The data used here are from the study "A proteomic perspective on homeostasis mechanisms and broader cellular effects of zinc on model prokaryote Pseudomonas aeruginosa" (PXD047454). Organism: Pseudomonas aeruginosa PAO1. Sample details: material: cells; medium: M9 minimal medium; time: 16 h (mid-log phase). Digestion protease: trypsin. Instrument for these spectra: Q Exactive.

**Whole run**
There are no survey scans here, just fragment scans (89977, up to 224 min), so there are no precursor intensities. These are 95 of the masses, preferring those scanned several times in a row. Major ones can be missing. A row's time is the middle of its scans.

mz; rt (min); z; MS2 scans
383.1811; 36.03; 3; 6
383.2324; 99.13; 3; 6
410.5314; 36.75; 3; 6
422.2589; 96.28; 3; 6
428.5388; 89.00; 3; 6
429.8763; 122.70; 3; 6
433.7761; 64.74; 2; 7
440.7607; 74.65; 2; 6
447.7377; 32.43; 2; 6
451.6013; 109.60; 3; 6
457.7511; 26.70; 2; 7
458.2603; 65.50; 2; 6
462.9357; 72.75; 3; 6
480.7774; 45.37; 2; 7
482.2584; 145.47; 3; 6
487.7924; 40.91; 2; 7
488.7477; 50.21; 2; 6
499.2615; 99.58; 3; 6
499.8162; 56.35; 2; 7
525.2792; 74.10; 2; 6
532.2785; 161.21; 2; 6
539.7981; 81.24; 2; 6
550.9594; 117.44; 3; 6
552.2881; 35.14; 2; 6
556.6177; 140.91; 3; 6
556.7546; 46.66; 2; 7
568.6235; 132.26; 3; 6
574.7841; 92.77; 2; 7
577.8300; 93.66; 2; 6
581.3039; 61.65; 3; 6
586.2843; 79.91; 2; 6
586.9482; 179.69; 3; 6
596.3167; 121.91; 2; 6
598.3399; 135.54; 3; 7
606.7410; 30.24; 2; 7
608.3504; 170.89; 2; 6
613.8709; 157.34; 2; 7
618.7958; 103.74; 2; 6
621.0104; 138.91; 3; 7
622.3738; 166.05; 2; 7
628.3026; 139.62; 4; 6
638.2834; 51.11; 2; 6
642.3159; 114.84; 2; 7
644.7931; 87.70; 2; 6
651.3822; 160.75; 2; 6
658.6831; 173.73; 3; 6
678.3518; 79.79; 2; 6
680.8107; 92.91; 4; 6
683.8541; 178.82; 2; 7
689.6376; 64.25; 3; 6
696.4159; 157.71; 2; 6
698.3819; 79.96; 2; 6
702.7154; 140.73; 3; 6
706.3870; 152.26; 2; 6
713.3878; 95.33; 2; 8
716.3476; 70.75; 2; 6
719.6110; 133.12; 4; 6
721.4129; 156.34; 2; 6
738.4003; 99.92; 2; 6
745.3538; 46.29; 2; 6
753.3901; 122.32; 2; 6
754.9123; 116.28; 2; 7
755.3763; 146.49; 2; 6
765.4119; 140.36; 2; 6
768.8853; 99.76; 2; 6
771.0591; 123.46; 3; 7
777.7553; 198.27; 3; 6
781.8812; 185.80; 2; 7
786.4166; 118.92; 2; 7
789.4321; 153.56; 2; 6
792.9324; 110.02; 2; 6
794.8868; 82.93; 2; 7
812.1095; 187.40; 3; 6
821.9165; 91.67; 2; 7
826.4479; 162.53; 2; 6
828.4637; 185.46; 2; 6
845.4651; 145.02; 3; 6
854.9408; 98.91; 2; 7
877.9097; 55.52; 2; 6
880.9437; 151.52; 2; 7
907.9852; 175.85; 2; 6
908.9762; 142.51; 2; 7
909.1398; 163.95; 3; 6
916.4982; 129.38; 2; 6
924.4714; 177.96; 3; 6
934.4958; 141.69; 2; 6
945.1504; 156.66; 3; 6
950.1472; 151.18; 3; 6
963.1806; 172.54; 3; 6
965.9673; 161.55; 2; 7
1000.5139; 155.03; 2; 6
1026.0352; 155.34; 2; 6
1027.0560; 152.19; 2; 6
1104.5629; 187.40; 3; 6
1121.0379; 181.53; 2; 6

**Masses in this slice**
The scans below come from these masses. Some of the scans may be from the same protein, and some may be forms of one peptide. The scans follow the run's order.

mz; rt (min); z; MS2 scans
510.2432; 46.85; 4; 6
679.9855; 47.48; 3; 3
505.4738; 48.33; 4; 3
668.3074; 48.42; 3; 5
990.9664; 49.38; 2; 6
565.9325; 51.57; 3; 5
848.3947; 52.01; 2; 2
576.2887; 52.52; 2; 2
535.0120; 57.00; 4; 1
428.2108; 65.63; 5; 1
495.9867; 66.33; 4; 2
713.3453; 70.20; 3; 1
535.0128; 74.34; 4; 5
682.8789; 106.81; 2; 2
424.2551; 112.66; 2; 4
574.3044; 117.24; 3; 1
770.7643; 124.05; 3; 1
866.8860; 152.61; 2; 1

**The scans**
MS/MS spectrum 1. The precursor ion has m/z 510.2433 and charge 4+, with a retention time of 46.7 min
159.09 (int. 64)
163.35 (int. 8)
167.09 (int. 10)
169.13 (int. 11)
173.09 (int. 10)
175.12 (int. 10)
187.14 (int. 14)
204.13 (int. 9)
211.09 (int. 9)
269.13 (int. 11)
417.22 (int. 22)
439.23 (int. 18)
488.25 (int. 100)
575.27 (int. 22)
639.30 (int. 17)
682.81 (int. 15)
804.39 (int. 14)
Marked peaks:
m/z 488.25: y(4)
m/z 159.09: Imm-W
m/z 417.22: y(3)
m/z 575.27: b(10)++
m/z 639.30: b(11)++
m/z 682.81: b(12)++
m/z 269.13: b(2)-NH3
m/z 173.09: AT internal
m/z 175.12: y(1)
Rank 1: ERPVATGH(+57.02)DEQSWAQNR
Estimated confidence: 0.30
Competing matches: none of these - 0.70
Source protein: Peptidoglycan-associated lipoprotein (pal, Q9I4Z4), if the peptide is right

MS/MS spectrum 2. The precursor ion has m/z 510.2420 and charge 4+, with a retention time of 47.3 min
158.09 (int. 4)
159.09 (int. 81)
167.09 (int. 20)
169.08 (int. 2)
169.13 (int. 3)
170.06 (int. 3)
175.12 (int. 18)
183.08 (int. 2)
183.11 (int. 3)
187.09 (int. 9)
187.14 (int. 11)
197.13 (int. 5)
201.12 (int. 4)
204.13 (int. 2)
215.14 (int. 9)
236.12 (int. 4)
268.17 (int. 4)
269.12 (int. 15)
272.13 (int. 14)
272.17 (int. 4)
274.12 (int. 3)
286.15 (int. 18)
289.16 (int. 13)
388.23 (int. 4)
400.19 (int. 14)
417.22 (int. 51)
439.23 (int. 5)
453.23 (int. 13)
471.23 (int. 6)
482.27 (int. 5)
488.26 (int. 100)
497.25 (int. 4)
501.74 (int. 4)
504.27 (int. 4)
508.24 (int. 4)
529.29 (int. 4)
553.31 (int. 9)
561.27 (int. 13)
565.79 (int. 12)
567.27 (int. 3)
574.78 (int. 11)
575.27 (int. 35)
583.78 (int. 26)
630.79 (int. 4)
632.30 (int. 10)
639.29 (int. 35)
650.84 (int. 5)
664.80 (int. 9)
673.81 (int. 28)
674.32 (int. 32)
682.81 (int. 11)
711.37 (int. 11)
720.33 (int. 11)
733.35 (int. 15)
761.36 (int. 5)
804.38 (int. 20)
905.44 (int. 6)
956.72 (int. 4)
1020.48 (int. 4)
Marked peaks:
m/z 488.26: y(4)
m/z 159.09: Imm-W
m/z 417.22: y(3)
m/z 639.29: b(11)++
m/z 575.27: b(10)++
m/z 673.81: b(12)-H2O++
m/z 286.15: b(2)
m/z 175.12: y(1)
m/z 269.12: b(2)-NH3
m/z 400.19: y(3)-NH3
m/z 272.13: y(2)-NH3
m/z 453.23: b(8)++
m/z 289.16: y(2)
m/z 711.37: b(7)
m/z 682.81: b(12)++
m/z 553.31: b(5)
m/z 471.23: y(4)-NH3
m/z 482.27: b(4)
m/z 197.13: PV internal
m/z 761.36: y(6)
m/z 501.74: b(9)-H2O++
m/z 1020.48: b(9)
m/z 158.09: y(1)-NH3
m/z 268.17: PVA internal
m/z 236.12: y(4)-NH3++
m/z 169.13: PV-CO internal
m/z 274.12: SW internal
Rank 1: ERPVATGH(+57.02)DEQSWAQNR
Estimated confidence: 0.70
Competing matches: none of these - 0.30
Source protein: Peptidoglycan-associated lipoprotein (pal, Q9I4Z4), if the peptide is right

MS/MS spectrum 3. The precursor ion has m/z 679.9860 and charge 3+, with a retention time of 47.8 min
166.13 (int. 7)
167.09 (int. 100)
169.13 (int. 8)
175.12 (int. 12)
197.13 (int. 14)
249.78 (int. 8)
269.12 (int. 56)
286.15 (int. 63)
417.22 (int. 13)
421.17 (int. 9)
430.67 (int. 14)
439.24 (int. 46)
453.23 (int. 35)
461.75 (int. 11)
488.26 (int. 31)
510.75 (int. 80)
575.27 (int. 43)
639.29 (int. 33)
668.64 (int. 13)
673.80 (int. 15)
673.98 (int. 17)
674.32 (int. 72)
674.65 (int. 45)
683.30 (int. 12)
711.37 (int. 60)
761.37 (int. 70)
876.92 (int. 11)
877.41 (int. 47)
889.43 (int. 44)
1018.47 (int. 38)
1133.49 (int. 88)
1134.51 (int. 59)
Marked peaks:
m/z 1133.49: y(9)
m/z 510.75: b(9)++
m/z 674.32: prec-NH3+++
m/z 761.37: y(6)
m/z 286.15: b(2)
m/z 711.37: b(7)
m/z 269.12: b(2)-NH3
m/z 889.43: y(7)
m/z 575.27: b(10)++
m/z 1018.47: y(8)
m/z 453.23: b(8)++
m/z 639.29: b(11)++
m/z 488.26: y(4)
m/z 673.98: prec-H2O+++
m/z 673.80: b(12)-H2O++
m/z 197.13: PV internal
m/z 417.22: y(3)
m/z 175.12: y(1)
m/z 876.92: y(15)++
m/z 169.13: PV-CO internal
Rank 1: ERPVATGH(+57.02)DEQSWAQNR
Estimated confidence: 0.70
Competing matches: none of these - 0.30
Source protein: Peptidoglycan-associated lipoprotein (pal, Q9I4Z4), if the peptide is right

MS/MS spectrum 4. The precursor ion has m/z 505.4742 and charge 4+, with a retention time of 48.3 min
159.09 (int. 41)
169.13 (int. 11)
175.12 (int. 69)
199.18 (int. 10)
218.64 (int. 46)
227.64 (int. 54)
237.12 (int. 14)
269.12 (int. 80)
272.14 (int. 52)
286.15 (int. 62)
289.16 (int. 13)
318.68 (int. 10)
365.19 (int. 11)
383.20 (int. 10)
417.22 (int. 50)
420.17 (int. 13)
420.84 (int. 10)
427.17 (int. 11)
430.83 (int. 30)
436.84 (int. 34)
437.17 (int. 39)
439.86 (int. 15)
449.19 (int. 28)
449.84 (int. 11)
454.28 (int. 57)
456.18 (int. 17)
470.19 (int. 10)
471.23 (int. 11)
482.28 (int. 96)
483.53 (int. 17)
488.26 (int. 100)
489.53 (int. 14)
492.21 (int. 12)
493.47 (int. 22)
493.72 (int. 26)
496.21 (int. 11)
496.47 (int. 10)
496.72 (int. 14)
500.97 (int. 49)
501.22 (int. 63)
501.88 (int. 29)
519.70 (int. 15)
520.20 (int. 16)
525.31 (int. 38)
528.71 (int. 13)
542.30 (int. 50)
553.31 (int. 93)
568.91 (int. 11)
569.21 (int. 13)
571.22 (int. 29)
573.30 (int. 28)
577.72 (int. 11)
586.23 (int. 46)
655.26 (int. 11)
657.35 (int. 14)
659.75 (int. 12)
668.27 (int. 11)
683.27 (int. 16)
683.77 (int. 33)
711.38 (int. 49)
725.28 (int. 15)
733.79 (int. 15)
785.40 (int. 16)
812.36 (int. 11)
Marked peaks:
m/z 488.26: y(4)
m/z 482.28: b(4)
m/z 553.31: b(5)
m/z 269.12: b(2)-NH3
m/z 175.12: y(1)
m/z 501.22: prec-NH3++++
m/z 286.15: b(2)
m/z 454.28: a(4)
m/z 272.14: y(2)-NH3
m/z 417.22: y(3)
m/z 711.38: b(7)
m/z 500.97: prec-H2O++++
m/z 586.23: y(9)++
m/z 159.09: Imm-W
m/z 437.17: y(10)+++ isotope
m/z 525.31: a(5)
m/z 436.84: y(10)+++
m/z 449.19: b(12)+++
m/z 683.27: y(11)++
m/z 520.20: y(8)-NH3++
m/z 519.70: y(8)-H2O++
m/z 725.28: y(12)-NH3++
m/z 733.79: y(12)++
m/z 489.53: y(12)+++
m/z 289.16: y(2)
m/z 528.71: y(8)++
m/z 420.17: b(11)+++
m/z 471.23: y(4)-NH3
m/z 577.72: y(9)-NH3++
m/z 365.19: b(3)-H2O
m/z 383.20: b(3)
m/z 318.68: b(6)-H2O++
Rank 1: ERPVATGHDEQSWAQNR with a calcium ion in place of two protons (+37.947 Da) (unlocalised)
Estimated confidence: 0.90
Source protein: Peptidoglycan-associated lipoprotein (pal, Q9I4Z4)

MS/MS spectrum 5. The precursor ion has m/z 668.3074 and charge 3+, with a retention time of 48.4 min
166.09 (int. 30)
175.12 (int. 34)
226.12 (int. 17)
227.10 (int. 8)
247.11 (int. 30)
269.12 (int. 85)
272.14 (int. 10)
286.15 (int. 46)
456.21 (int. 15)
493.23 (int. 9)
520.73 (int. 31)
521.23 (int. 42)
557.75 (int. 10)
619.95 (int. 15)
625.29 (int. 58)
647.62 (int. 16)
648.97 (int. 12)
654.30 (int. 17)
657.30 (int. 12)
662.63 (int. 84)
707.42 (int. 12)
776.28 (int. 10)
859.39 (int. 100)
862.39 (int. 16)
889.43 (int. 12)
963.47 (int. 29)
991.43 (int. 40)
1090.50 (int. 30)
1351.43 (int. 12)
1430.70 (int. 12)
Marked peaks:
m/z 859.39: y(15)++
m/z 269.12: b(2)-NH3
m/z 662.63: prec-NH3+++
m/z 625.29: y(16)+++
m/z 286.15: b(2)
m/z 175.12: y(1)
m/z 520.73: y(8)++
m/z 963.47: b(9)
m/z 889.43: y(7)
m/z 557.75: b(10)++
m/z 272.14: y(2)-NH3
Rank 1: ERPVATGHDEQSWAQNR + a sodium ion in place of a proton (+21.982 Da) (site open)
Estimated confidence: 0.40
Competing matches: none of these - 0.60
Source protein: Peptidoglycan-associated lipoprotein (pal, Q9I4Z4), if the peptide is right

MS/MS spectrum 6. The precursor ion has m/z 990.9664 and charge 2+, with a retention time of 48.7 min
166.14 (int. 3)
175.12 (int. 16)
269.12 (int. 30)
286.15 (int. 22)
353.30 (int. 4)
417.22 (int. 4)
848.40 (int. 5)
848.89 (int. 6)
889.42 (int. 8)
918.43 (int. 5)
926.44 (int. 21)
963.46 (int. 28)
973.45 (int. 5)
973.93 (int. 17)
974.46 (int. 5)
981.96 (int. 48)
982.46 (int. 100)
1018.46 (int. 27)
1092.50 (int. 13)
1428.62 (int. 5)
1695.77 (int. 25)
Compared with scan 4, the neutral mass is about 37.95 Da lighter. Shared peaks include scan 4's b(2), y(1) and y(3).
Marked peaks:
m/z 982.46: prec-NH3++
m/z 981.96: prec-H2O++
m/z 269.12: b(2)-NH3
m/z 963.46: b(9)
m/z 1018.46: y(8)
m/z 1695.77: y(15)
m/z 286.15: b(2)
m/z 926.44: y(16)++
m/z 175.12: y(1)
m/z 1092.50: b(10)
m/z 889.42: y(7)
m/z 848.40: y(15)++
m/z 1428.62: y(12)
m/z 417.22: y(3)
Rank 1: ERPVATGHDEQSWAQNR
Estimated confidence: 0.90
Source protein: Peptidoglycan-associated lipoprotein (pal, Q9I4Z4)

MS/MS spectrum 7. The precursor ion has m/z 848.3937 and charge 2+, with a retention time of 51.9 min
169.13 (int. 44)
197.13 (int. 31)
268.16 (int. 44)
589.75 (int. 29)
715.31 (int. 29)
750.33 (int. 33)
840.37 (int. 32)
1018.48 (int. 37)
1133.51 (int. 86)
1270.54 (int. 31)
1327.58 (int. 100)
Marked peaks:
m/z 1327.58: y(11)
m/z 1133.51: y(9)
m/z 169.13: a(2)
m/z 268.16: b(3)
m/z 1018.48: y(8)
m/z 750.33: y(13)++
m/z 1270.54: y(10)
m/z 197.13: b(2)
Rank 1: PVATGHDEQSWAQNR
Estimated confidence: 0.90
Source protein: Peptidoglycan-associated lipoprotein (pal, Q9I4Z4)

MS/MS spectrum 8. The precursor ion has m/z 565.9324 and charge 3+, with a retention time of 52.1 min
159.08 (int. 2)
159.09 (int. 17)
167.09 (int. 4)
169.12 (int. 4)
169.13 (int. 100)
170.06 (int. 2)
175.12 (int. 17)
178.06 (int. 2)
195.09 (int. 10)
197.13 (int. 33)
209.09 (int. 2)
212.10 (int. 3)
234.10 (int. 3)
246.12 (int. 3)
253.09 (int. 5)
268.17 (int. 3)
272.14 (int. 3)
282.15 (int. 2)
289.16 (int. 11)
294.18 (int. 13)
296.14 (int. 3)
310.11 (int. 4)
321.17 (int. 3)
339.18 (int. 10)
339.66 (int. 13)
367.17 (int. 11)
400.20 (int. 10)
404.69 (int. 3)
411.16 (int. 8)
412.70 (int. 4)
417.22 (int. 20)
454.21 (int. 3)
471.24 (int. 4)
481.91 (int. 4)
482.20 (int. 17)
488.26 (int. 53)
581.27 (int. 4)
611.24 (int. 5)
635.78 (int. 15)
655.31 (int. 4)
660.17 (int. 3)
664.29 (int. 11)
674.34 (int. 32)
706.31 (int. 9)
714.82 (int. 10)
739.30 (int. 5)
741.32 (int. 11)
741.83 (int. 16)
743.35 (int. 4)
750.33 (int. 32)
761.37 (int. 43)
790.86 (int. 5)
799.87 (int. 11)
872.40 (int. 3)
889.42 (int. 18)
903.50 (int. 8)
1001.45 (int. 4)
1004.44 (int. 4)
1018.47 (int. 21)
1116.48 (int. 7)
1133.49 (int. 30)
Same neutral mass as scan 7, at another charge and at about the same time. Recurring here: that scan's b(2), b(3), y(8), y(9) and y(13)++.
Marked peaks:
m/z 169.13: a(2)
m/z 488.26: y(4)
m/z 761.37: y(6)
m/z 197.13: b(2)
m/z 674.34: y(5)
m/z 750.33: y(13)++
m/z 1133.49: y(9)
m/z 1018.47: y(8)
m/z 417.22: y(3)
m/z 889.42: y(7)
m/z 175.12: y(1)
m/z 159.09: Imm-W
m/z 741.83: y(13)-NH3++
m/z 635.78: y(10)++
m/z 339.66: b(7)++
m/z 799.87: y(14)++
m/z 289.16: y(2)
m/z 664.29: y(11)++
m/z 741.32: y(13)-H2O++
m/z 367.17: ATGH internal
m/z 195.09: GH internal
m/z 714.82: y(12)++
m/z 400.20: y(3)-NH3
m/z 706.31: y(12)-NH3++
m/z 411.16: TGHD internal
m/z 1116.48: y(9)-NH3
m/z 790.86: y(14)-H2O++
m/z 253.09: HD internal
m/z 310.11: GHD internal
m/z 1001.45: y(8)-NH3
m/z 1004.44: b(10)-H2O
m/z 167.09: GH-CO internal
m/z 743.35: y(6)-H2O
m/z 471.24: y(4)-NH3
m/z 872.40: y(7)-NH3
m/z 268.17: b(3)
m/z 272.14: y(2)-NH3
m/z 296.14: TGH internal
m/z 282.15: b(6)++
Rank 1: PVATGHDEQSWAQNR
Estimated confidence: 0.99
Source protein: Peptidoglycan-associated lipoprotein (pal, Q9I4Z4)

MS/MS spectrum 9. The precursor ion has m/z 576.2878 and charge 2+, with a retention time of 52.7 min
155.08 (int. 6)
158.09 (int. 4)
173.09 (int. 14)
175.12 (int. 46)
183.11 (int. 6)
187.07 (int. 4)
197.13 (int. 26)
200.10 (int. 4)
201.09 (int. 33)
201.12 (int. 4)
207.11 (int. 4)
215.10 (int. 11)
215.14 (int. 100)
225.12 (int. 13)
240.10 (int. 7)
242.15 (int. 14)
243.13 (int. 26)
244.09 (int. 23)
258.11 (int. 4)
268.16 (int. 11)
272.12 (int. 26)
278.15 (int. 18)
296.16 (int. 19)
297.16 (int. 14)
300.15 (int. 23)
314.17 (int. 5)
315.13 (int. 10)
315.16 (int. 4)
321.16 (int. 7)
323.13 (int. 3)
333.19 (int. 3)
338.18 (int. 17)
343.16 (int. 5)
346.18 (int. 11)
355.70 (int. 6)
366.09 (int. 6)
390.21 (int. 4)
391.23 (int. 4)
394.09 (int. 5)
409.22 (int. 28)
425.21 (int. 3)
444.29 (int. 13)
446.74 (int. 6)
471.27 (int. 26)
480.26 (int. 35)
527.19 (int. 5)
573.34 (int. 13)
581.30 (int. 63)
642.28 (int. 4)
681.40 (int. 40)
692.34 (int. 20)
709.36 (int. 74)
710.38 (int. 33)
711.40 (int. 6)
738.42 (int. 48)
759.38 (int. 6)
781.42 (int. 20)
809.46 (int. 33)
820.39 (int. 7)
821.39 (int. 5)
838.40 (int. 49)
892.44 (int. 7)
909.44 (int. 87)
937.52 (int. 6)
Marked peaks:
m/z 215.14: a(2)
m/z 909.44: y(8)
m/z 709.36: y(6)
m/z 581.30: y(5)
m/z 838.40: y(7)
m/z 175.12: y(1)
m/z 480.26: y(4)
m/z 201.09: AE internal
m/z 409.22: y(3)
m/z 243.13: b(2)
m/z 692.34: y(6)-NH3
m/z 296.16: b(3)-H2O
m/z 338.18: y(2)
m/z 173.09: TA internal
m/z 225.12: b(2)-H2O
m/z 346.18: y(6)-H2O++
m/z 240.10: EQ-H2O internal
m/z 321.16: y(2)-NH3
m/z 820.39: y(7)-H2O
m/z 155.08: TA-H2O internal
m/z 821.39: y(7)-NH3
m/z 314.17: b(3)
m/z 258.11: EQ internal
m/z 158.09: y(1)-NH3
m/z 425.21: b(4)-H2O
Rank 1: ELAEQTAAYR
Estimated confidence: 0.99
Source protein: M23 family metallopeptidase (PA3787, Q9HXK8)
Likely also present: VDGAAGPLPAGAR, 2+, precursor 576.31. Ions: b(2) 215.10, b(3) 272.12, b(4) 343.16, y(5) 471.27, y(7) 681.40, y(8) 738.42, y(9) 809.46, y(11) 937.52

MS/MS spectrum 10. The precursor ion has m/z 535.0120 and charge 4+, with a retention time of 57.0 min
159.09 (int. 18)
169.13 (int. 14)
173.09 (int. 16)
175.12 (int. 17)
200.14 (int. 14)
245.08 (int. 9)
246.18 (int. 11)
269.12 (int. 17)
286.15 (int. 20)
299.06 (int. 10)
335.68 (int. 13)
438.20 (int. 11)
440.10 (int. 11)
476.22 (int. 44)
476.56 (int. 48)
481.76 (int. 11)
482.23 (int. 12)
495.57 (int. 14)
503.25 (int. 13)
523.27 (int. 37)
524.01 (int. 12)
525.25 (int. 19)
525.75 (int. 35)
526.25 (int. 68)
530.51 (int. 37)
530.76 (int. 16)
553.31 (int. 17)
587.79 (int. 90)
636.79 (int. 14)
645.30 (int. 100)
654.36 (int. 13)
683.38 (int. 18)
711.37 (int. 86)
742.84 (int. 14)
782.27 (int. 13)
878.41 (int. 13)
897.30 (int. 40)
Against scan 4, this peptide measures about 118.15 Da heavier. The peaks in common include scan 4's b(2), b(5), b(7) and y(1). Shifted by that mass, divided by the ion's charge: that scan's y(8)++ to 587.79 (y(9)++ here), y(9)++ to 645.30 (y(10)++ here), y(10)+++ to 476.22 (y(11)+++ here).
Marked peaks:
m/z 645.30: y(10)++
m/z 587.79: y(9)++
m/z 711.37: b(7)
m/z 476.56: y(11)+++ isotope
m/z 476.22: y(11)+++
m/z 523.27: y(8)++
m/z 530.51: prec-H2O++++
m/z 286.15: b(2)
m/z 683.38: a(7)
m/z 159.09: Imm-W
m/z 553.31: b(5)
m/z 269.12: b(2)-NH3
m/z 175.12: y(1)
m/z 173.09: AT internal
m/z 530.76: prec-H2O++++ isotope
m/z 636.79: y(10)-NH3++
m/z 654.36: b(6)
m/z 482.23: b(9)++
m/z 245.08: DE internal
Rank 1: ERPVATGHDEQSWAQNRR
Estimated confidence: 0.90
Source protein: Peptidoglycan-associated lipoprotein (pal, Q9I4Z4)

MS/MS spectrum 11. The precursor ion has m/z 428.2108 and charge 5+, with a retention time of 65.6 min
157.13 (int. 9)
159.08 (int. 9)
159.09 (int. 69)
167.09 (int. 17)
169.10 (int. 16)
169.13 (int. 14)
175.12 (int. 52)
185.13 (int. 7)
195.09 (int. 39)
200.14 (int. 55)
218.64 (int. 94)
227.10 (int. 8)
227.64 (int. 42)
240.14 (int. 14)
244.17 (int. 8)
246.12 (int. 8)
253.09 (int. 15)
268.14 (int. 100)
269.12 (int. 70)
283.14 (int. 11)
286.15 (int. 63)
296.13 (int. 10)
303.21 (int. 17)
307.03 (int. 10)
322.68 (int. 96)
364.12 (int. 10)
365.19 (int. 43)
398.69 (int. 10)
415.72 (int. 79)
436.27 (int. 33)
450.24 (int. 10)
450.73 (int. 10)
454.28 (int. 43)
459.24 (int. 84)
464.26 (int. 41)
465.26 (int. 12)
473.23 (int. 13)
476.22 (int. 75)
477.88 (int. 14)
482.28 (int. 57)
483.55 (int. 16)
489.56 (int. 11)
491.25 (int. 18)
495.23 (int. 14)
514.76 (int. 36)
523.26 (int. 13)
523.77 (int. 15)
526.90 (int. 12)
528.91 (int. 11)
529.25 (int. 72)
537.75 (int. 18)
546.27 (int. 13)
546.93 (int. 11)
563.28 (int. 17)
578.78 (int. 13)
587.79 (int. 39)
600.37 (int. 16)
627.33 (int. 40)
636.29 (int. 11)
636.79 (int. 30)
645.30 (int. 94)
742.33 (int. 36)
Same neutral mass as scan 10, in a different charge state, but 9 min later. The peaks in common include scan 10's b(2), y(1), y(9)++, y(10)++ and y(11)+++.
Marked peaks:
m/z 268.14: b(2)-H2O
m/z 322.68: y(5)++
m/z 645.30: y(10)++
m/z 459.24: y(7)++
m/z 415.72: y(6)++
m/z 476.22: y(11)+++
m/z 269.12: b(2)-NH3
m/z 159.09: Imm-W
m/z 286.15: b(2)
m/z 175.12: y(1)
m/z 365.19: b(3)-H2O
m/z 464.26: b(4)-H2O
m/z 627.33: y(5)-NH3
m/z 195.09: GH internal
m/z 587.79: y(9)++
m/z 742.33: y(12)++
m/z 514.76: y(8)-NH3++
m/z 636.79: y(10)-NH3++
m/z 537.75: b(10)-H2O++
m/z 167.09: GH-CO internal
m/z 253.09: HD internal
m/z 495.23: y(12)+++
m/z 578.78: y(9)-H2O++
m/z 473.23: b(9)-H2O++
m/z 636.29: y(10)-H2O++
m/z 528.91: y(13)+++
m/z 296.13: TGH internal
Rank 1: ERPVATGHDEQSWAQNRR
Estimated confidence: 0.99
Source protein: Peptidoglycan-associated lipoprotein (pal, Q9I4Z4)

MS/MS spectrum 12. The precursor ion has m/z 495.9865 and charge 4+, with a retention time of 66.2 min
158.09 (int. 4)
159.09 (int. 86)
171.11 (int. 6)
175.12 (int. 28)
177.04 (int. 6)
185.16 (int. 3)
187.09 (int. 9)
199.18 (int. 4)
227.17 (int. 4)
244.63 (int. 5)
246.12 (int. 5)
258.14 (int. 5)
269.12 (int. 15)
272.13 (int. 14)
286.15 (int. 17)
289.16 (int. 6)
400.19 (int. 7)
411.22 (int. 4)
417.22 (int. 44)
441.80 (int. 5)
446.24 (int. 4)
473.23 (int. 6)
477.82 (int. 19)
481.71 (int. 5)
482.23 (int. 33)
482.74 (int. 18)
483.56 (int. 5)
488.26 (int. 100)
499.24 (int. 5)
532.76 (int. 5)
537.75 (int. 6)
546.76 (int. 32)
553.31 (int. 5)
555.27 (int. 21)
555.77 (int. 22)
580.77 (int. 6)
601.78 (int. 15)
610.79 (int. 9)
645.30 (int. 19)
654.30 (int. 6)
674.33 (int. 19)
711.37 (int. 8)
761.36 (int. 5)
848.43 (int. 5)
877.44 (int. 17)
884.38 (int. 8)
Same neutral mass as scan 6, in a different charge state, but 17 min later. Shared peaks include scan 6's b(2), y(1) and y(3).
Marked peaks:
m/z 488.26: y(4)
m/z 159.09: Imm-W
m/z 417.22: y(3)
m/z 482.23: b(9)++
m/z 546.76: b(10)++
m/z 175.12: y(1)
m/z 674.33: y(5)
m/z 645.30: b(12)-H2O++
m/z 286.15: b(2)
m/z 269.12: b(2)-NH3
m/z 601.78: b(11)-H2O++
m/z 272.13: y(2)-NH3
m/z 610.79: b(11)++
m/z 711.37: b(7)
m/z 400.19: y(3)-NH3
m/z 654.30: b(12)++
m/z 289.16: y(2)
m/z 537.75: b(10)-H2O++
m/z 171.11: VA internal
m/z 473.23: b(9)-H2O++
m/z 761.36: y(6)
m/z 848.43: b(8)
m/z 553.31: b(5)
m/z 244.63: y(4)++
m/z 158.09: y(1)-NH3
Rank 1: ERPVATGHDEQSWAQNR
Estimated confidence: 0.99
Source protein: Peptidoglycan-associated lipoprotein (pal, Q9I4Z4)

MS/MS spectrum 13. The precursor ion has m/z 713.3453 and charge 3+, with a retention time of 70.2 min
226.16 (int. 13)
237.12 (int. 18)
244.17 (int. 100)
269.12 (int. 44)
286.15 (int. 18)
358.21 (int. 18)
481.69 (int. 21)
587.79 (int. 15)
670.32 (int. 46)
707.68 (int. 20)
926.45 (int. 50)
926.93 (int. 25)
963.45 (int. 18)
Marked peaks:
m/z 926.45: y(16)++
m/z 269.12: b(2)-NH3
m/z 286.15: b(2)
m/z 963.45: b(9)
m/z 587.79: y(9)++
Rank 1: ERPVATGHDEQSWAQNRR isolated at M+1
Estimated confidence: 0.60
Competing matches: none of these - 0.40
Source protein: Peptidoglycan-associated lipoprotein (pal, Q9I4Z4), if the peptide is right

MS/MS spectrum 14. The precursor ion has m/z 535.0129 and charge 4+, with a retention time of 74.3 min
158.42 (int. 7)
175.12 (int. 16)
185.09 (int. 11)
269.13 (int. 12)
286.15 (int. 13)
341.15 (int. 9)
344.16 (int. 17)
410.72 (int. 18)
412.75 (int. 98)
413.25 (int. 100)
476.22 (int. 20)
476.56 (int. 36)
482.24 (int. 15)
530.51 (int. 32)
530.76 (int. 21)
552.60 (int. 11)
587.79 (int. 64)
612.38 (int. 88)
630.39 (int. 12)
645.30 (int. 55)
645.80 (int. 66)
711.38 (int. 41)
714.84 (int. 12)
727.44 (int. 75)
The same precursor as scan 10, but 17 min later. Recurring here: that scan's b(2), b(7), b(9)++, y(1), y(9)++, y(10)++ and y(11)+++.
Marked peaks:
m/z 645.80: b(12)-NH3++
m/z 587.79: y(9)++
m/z 645.30: y(10)++
m/z 711.38: b(7)
m/z 530.51: prec-H2O++++
m/z 530.76: prec-NH3++++
m/z 476.22: y(11)+++
m/z 175.12: y(1)
m/z 482.24: b(9)++
m/z 286.15: b(2)
m/z 269.13: b(2)-NH3
m/z 552.60: y(14)+++
Rank 1: ERPVATGHDEQSWAQNRR
Estimated confidence: 0.90
Source protein: Peptidoglycan-associated lipoprotein (pal, Q9I4Z4)

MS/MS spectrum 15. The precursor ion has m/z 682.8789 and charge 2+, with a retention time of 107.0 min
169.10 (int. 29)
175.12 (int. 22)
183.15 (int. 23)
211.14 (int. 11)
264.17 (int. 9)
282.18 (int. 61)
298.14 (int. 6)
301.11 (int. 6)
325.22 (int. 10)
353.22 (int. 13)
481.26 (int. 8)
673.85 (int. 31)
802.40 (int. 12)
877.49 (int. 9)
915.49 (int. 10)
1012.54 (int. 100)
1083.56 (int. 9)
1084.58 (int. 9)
Marked peaks:
m/z 1012.54: y(9)
m/z 282.18: b(3)
m/z 169.10: b(2)
m/z 183.15: PL-CO internal
m/z 175.12: y(1)
m/z 353.22: b(4)
m/z 802.40: y(7)
m/z 211.14: PL internal
m/z 325.22: a(4)
m/z 915.49: y(8)
m/z 264.17: b(3)-H2O
Rank 1: APLAPLGAEQLER
Estimated confidence: 0.99
Source protein: Probable metalloprotease (PA5474, Q9HT96)

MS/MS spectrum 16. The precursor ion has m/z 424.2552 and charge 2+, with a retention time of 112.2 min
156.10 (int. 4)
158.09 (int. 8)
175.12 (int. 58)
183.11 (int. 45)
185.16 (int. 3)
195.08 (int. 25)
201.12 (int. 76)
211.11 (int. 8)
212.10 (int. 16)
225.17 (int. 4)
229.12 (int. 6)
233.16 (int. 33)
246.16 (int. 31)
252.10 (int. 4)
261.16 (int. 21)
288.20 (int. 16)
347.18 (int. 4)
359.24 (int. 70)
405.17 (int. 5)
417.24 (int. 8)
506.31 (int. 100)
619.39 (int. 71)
Marked peaks:
m/z 506.31: y(4)
m/z 201.12: a(2)
m/z 619.39: y(5)
m/z 359.24: y(3)
m/z 175.12: y(1)
m/z 233.16: LF-CO internal
m/z 246.16: y(2)
m/z 261.16: LF internal
m/z 211.11: b(2)-H2O
m/z 158.09: y(1)-NH3
m/z 229.12: b(2)
Rank 1: EVLFLAR
Estimated confidence: 0.99
Source protein: S-methyl-5'-thioinosine phosphorylase (PA3004, Q9HZK1)

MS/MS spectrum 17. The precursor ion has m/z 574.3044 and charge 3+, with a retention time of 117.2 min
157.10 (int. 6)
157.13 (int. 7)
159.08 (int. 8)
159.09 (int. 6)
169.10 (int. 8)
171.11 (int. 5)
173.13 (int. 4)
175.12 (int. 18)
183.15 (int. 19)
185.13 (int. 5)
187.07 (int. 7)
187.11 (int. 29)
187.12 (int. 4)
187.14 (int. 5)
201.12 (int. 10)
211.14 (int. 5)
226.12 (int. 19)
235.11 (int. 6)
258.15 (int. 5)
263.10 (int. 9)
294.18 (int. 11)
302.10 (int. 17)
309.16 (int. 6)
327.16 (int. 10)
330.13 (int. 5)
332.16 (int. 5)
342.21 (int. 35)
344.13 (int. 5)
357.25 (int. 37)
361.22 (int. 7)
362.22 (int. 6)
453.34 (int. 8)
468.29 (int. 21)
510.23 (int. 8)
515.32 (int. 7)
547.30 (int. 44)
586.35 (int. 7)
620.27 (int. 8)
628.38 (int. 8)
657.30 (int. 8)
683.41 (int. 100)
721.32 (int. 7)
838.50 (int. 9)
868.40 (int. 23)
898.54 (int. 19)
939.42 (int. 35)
Marked peaks:
m/z 683.41: y(7)
m/z 357.25: y(3)
m/z 939.42: b(9)
m/z 342.21: y(7)++
m/z 868.40: b(8)
m/z 226.12: PAG internal
m/z 327.16: PAGT internal
m/z 586.35: y(6)
m/z 721.32: b(7)
m/z 515.32: y(5)
m/z 258.15: SGL internal
Rank 1: NPHSGLDFAVPAGTPIK
Estimated confidence: 0.90
Source protein: M23 family metallopeptidase (PA3787, Q9HXK8)

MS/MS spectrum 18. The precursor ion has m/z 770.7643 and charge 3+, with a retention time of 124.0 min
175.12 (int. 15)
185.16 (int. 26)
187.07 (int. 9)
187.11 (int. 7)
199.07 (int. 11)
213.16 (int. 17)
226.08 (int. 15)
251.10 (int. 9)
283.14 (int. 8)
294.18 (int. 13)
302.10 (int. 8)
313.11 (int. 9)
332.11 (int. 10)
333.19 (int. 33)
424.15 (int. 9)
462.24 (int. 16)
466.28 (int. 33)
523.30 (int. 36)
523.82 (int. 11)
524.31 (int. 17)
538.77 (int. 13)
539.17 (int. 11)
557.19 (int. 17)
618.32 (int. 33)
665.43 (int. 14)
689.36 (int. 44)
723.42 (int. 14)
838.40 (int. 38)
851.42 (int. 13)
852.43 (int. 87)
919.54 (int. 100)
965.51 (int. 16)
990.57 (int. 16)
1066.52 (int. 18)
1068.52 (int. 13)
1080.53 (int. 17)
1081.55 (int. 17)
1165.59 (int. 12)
Marked peaks:
m/z 838.40: y(8)
m/z 523.30: y(5)
m/z 466.28: y(4)
m/z 1066.52: y(10)
m/z 175.12: y(1)
m/z 665.43: b(6)
m/z 294.18: PVP internal
m/z 1165.59: y(11)
m/z 523.82: b(11)++
Rank 1: LLNKPVPGGVAVVDLGEEGPPPR
Estimated confidence: 0.90
Source protein: M23 family metallopeptidase (PA3787, Q9HXK8)

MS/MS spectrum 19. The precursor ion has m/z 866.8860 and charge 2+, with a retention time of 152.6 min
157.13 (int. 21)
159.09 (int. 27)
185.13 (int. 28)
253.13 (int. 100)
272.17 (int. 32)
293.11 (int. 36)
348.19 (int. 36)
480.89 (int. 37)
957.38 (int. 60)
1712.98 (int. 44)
Marked peaks:
m/z 348.19: b(3)
m/z 185.13: b(2)
m/z 159.09: Imm-W
m/z 157.13: a(2)
Rank 1: ALYGWEC(+57.02)SARC(+57.02)GFR
Estimated confidence: 0.60
Competing matches: none of these - 0.40
Source protein: Uncharacterized protein (F7O97_11065, A0A643IZG8), if the peptide is right

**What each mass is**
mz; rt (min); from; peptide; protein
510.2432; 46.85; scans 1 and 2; ERPVATGH(+57.02)DEQSWAQNR (uncertain); pal, if the peptide is right
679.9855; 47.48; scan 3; ERPVATGH(+57.02)DEQSWAQNR (uncertain); pal, if the peptide is right
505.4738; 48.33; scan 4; ERPVATGHDEQSWAQNR with a calcium ion in place of two protons (+37.947 Da) (unlocalised); pal
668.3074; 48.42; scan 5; ERPVATGHDEQSWAQNR + a sodium ion in place of a proton (+21.982 Da) (site open) (only a guess); pal, if the peptide is right
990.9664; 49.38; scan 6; ERPVATGHDEQSWAQNR; pal
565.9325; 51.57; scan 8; PVATGHDEQSWAQNR; pal
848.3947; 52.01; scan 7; PVATGHDEQSWAQNR; pal
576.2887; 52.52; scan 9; ELAEQTAAYR; M23 family metallopeptidase (Q9HXK8)
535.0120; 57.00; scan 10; ERPVATGHDEQSWAQNRR; pal
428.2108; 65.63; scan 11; ERPVATGHDEQSWAQNRR; pal
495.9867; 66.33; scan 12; ERPVATGHDEQSWAQNR; pal
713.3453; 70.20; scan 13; ERPVATGHDEQSWAQNRR isolated at M+1 (uncertain); pal, if the peptide is right
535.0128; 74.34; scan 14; ERPVATGHDEQSWAQNRR; pal
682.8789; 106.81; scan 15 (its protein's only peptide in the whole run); APLAPLGAEQLER; Probable metalloprotease (Q9HT96) (rests on one peptide)
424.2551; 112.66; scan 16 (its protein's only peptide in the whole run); EVLFLAR; PA3004 (rests on one peptide)
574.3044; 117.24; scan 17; NPHSGLDFAVPAGTPIK; M23 family metallopeptidase (Q9HXK8)
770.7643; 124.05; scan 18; LLNKPVPGGVAVVDLGEEGPPPR; M23 family metallopeptidase (Q9HXK8)
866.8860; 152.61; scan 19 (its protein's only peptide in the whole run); ALYGWEC(+57.02)SARC(+57.02)GFR (uncertain); Uncharacterized protein (A0A643IZG8), if the peptide is right (rests on one peptide)

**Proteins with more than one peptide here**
- Scans 4, 6, 7, 8, 10, 11, 12 and 14: 3 peptides of Peptidoglycan-associated lipoprotein (pal, Q9I4Z4). These scans cover residues 146-163 of its 168 residues. Scans 1, 2, 3, 5 and 13 may belong here too.
- Scans 9, 17 and 18: 3 peptides of M23 family metallopeptidase (PA3787, Q9HXK8). These scans cover residues 30-52, 133-142 and 178-194 of its 282 residues.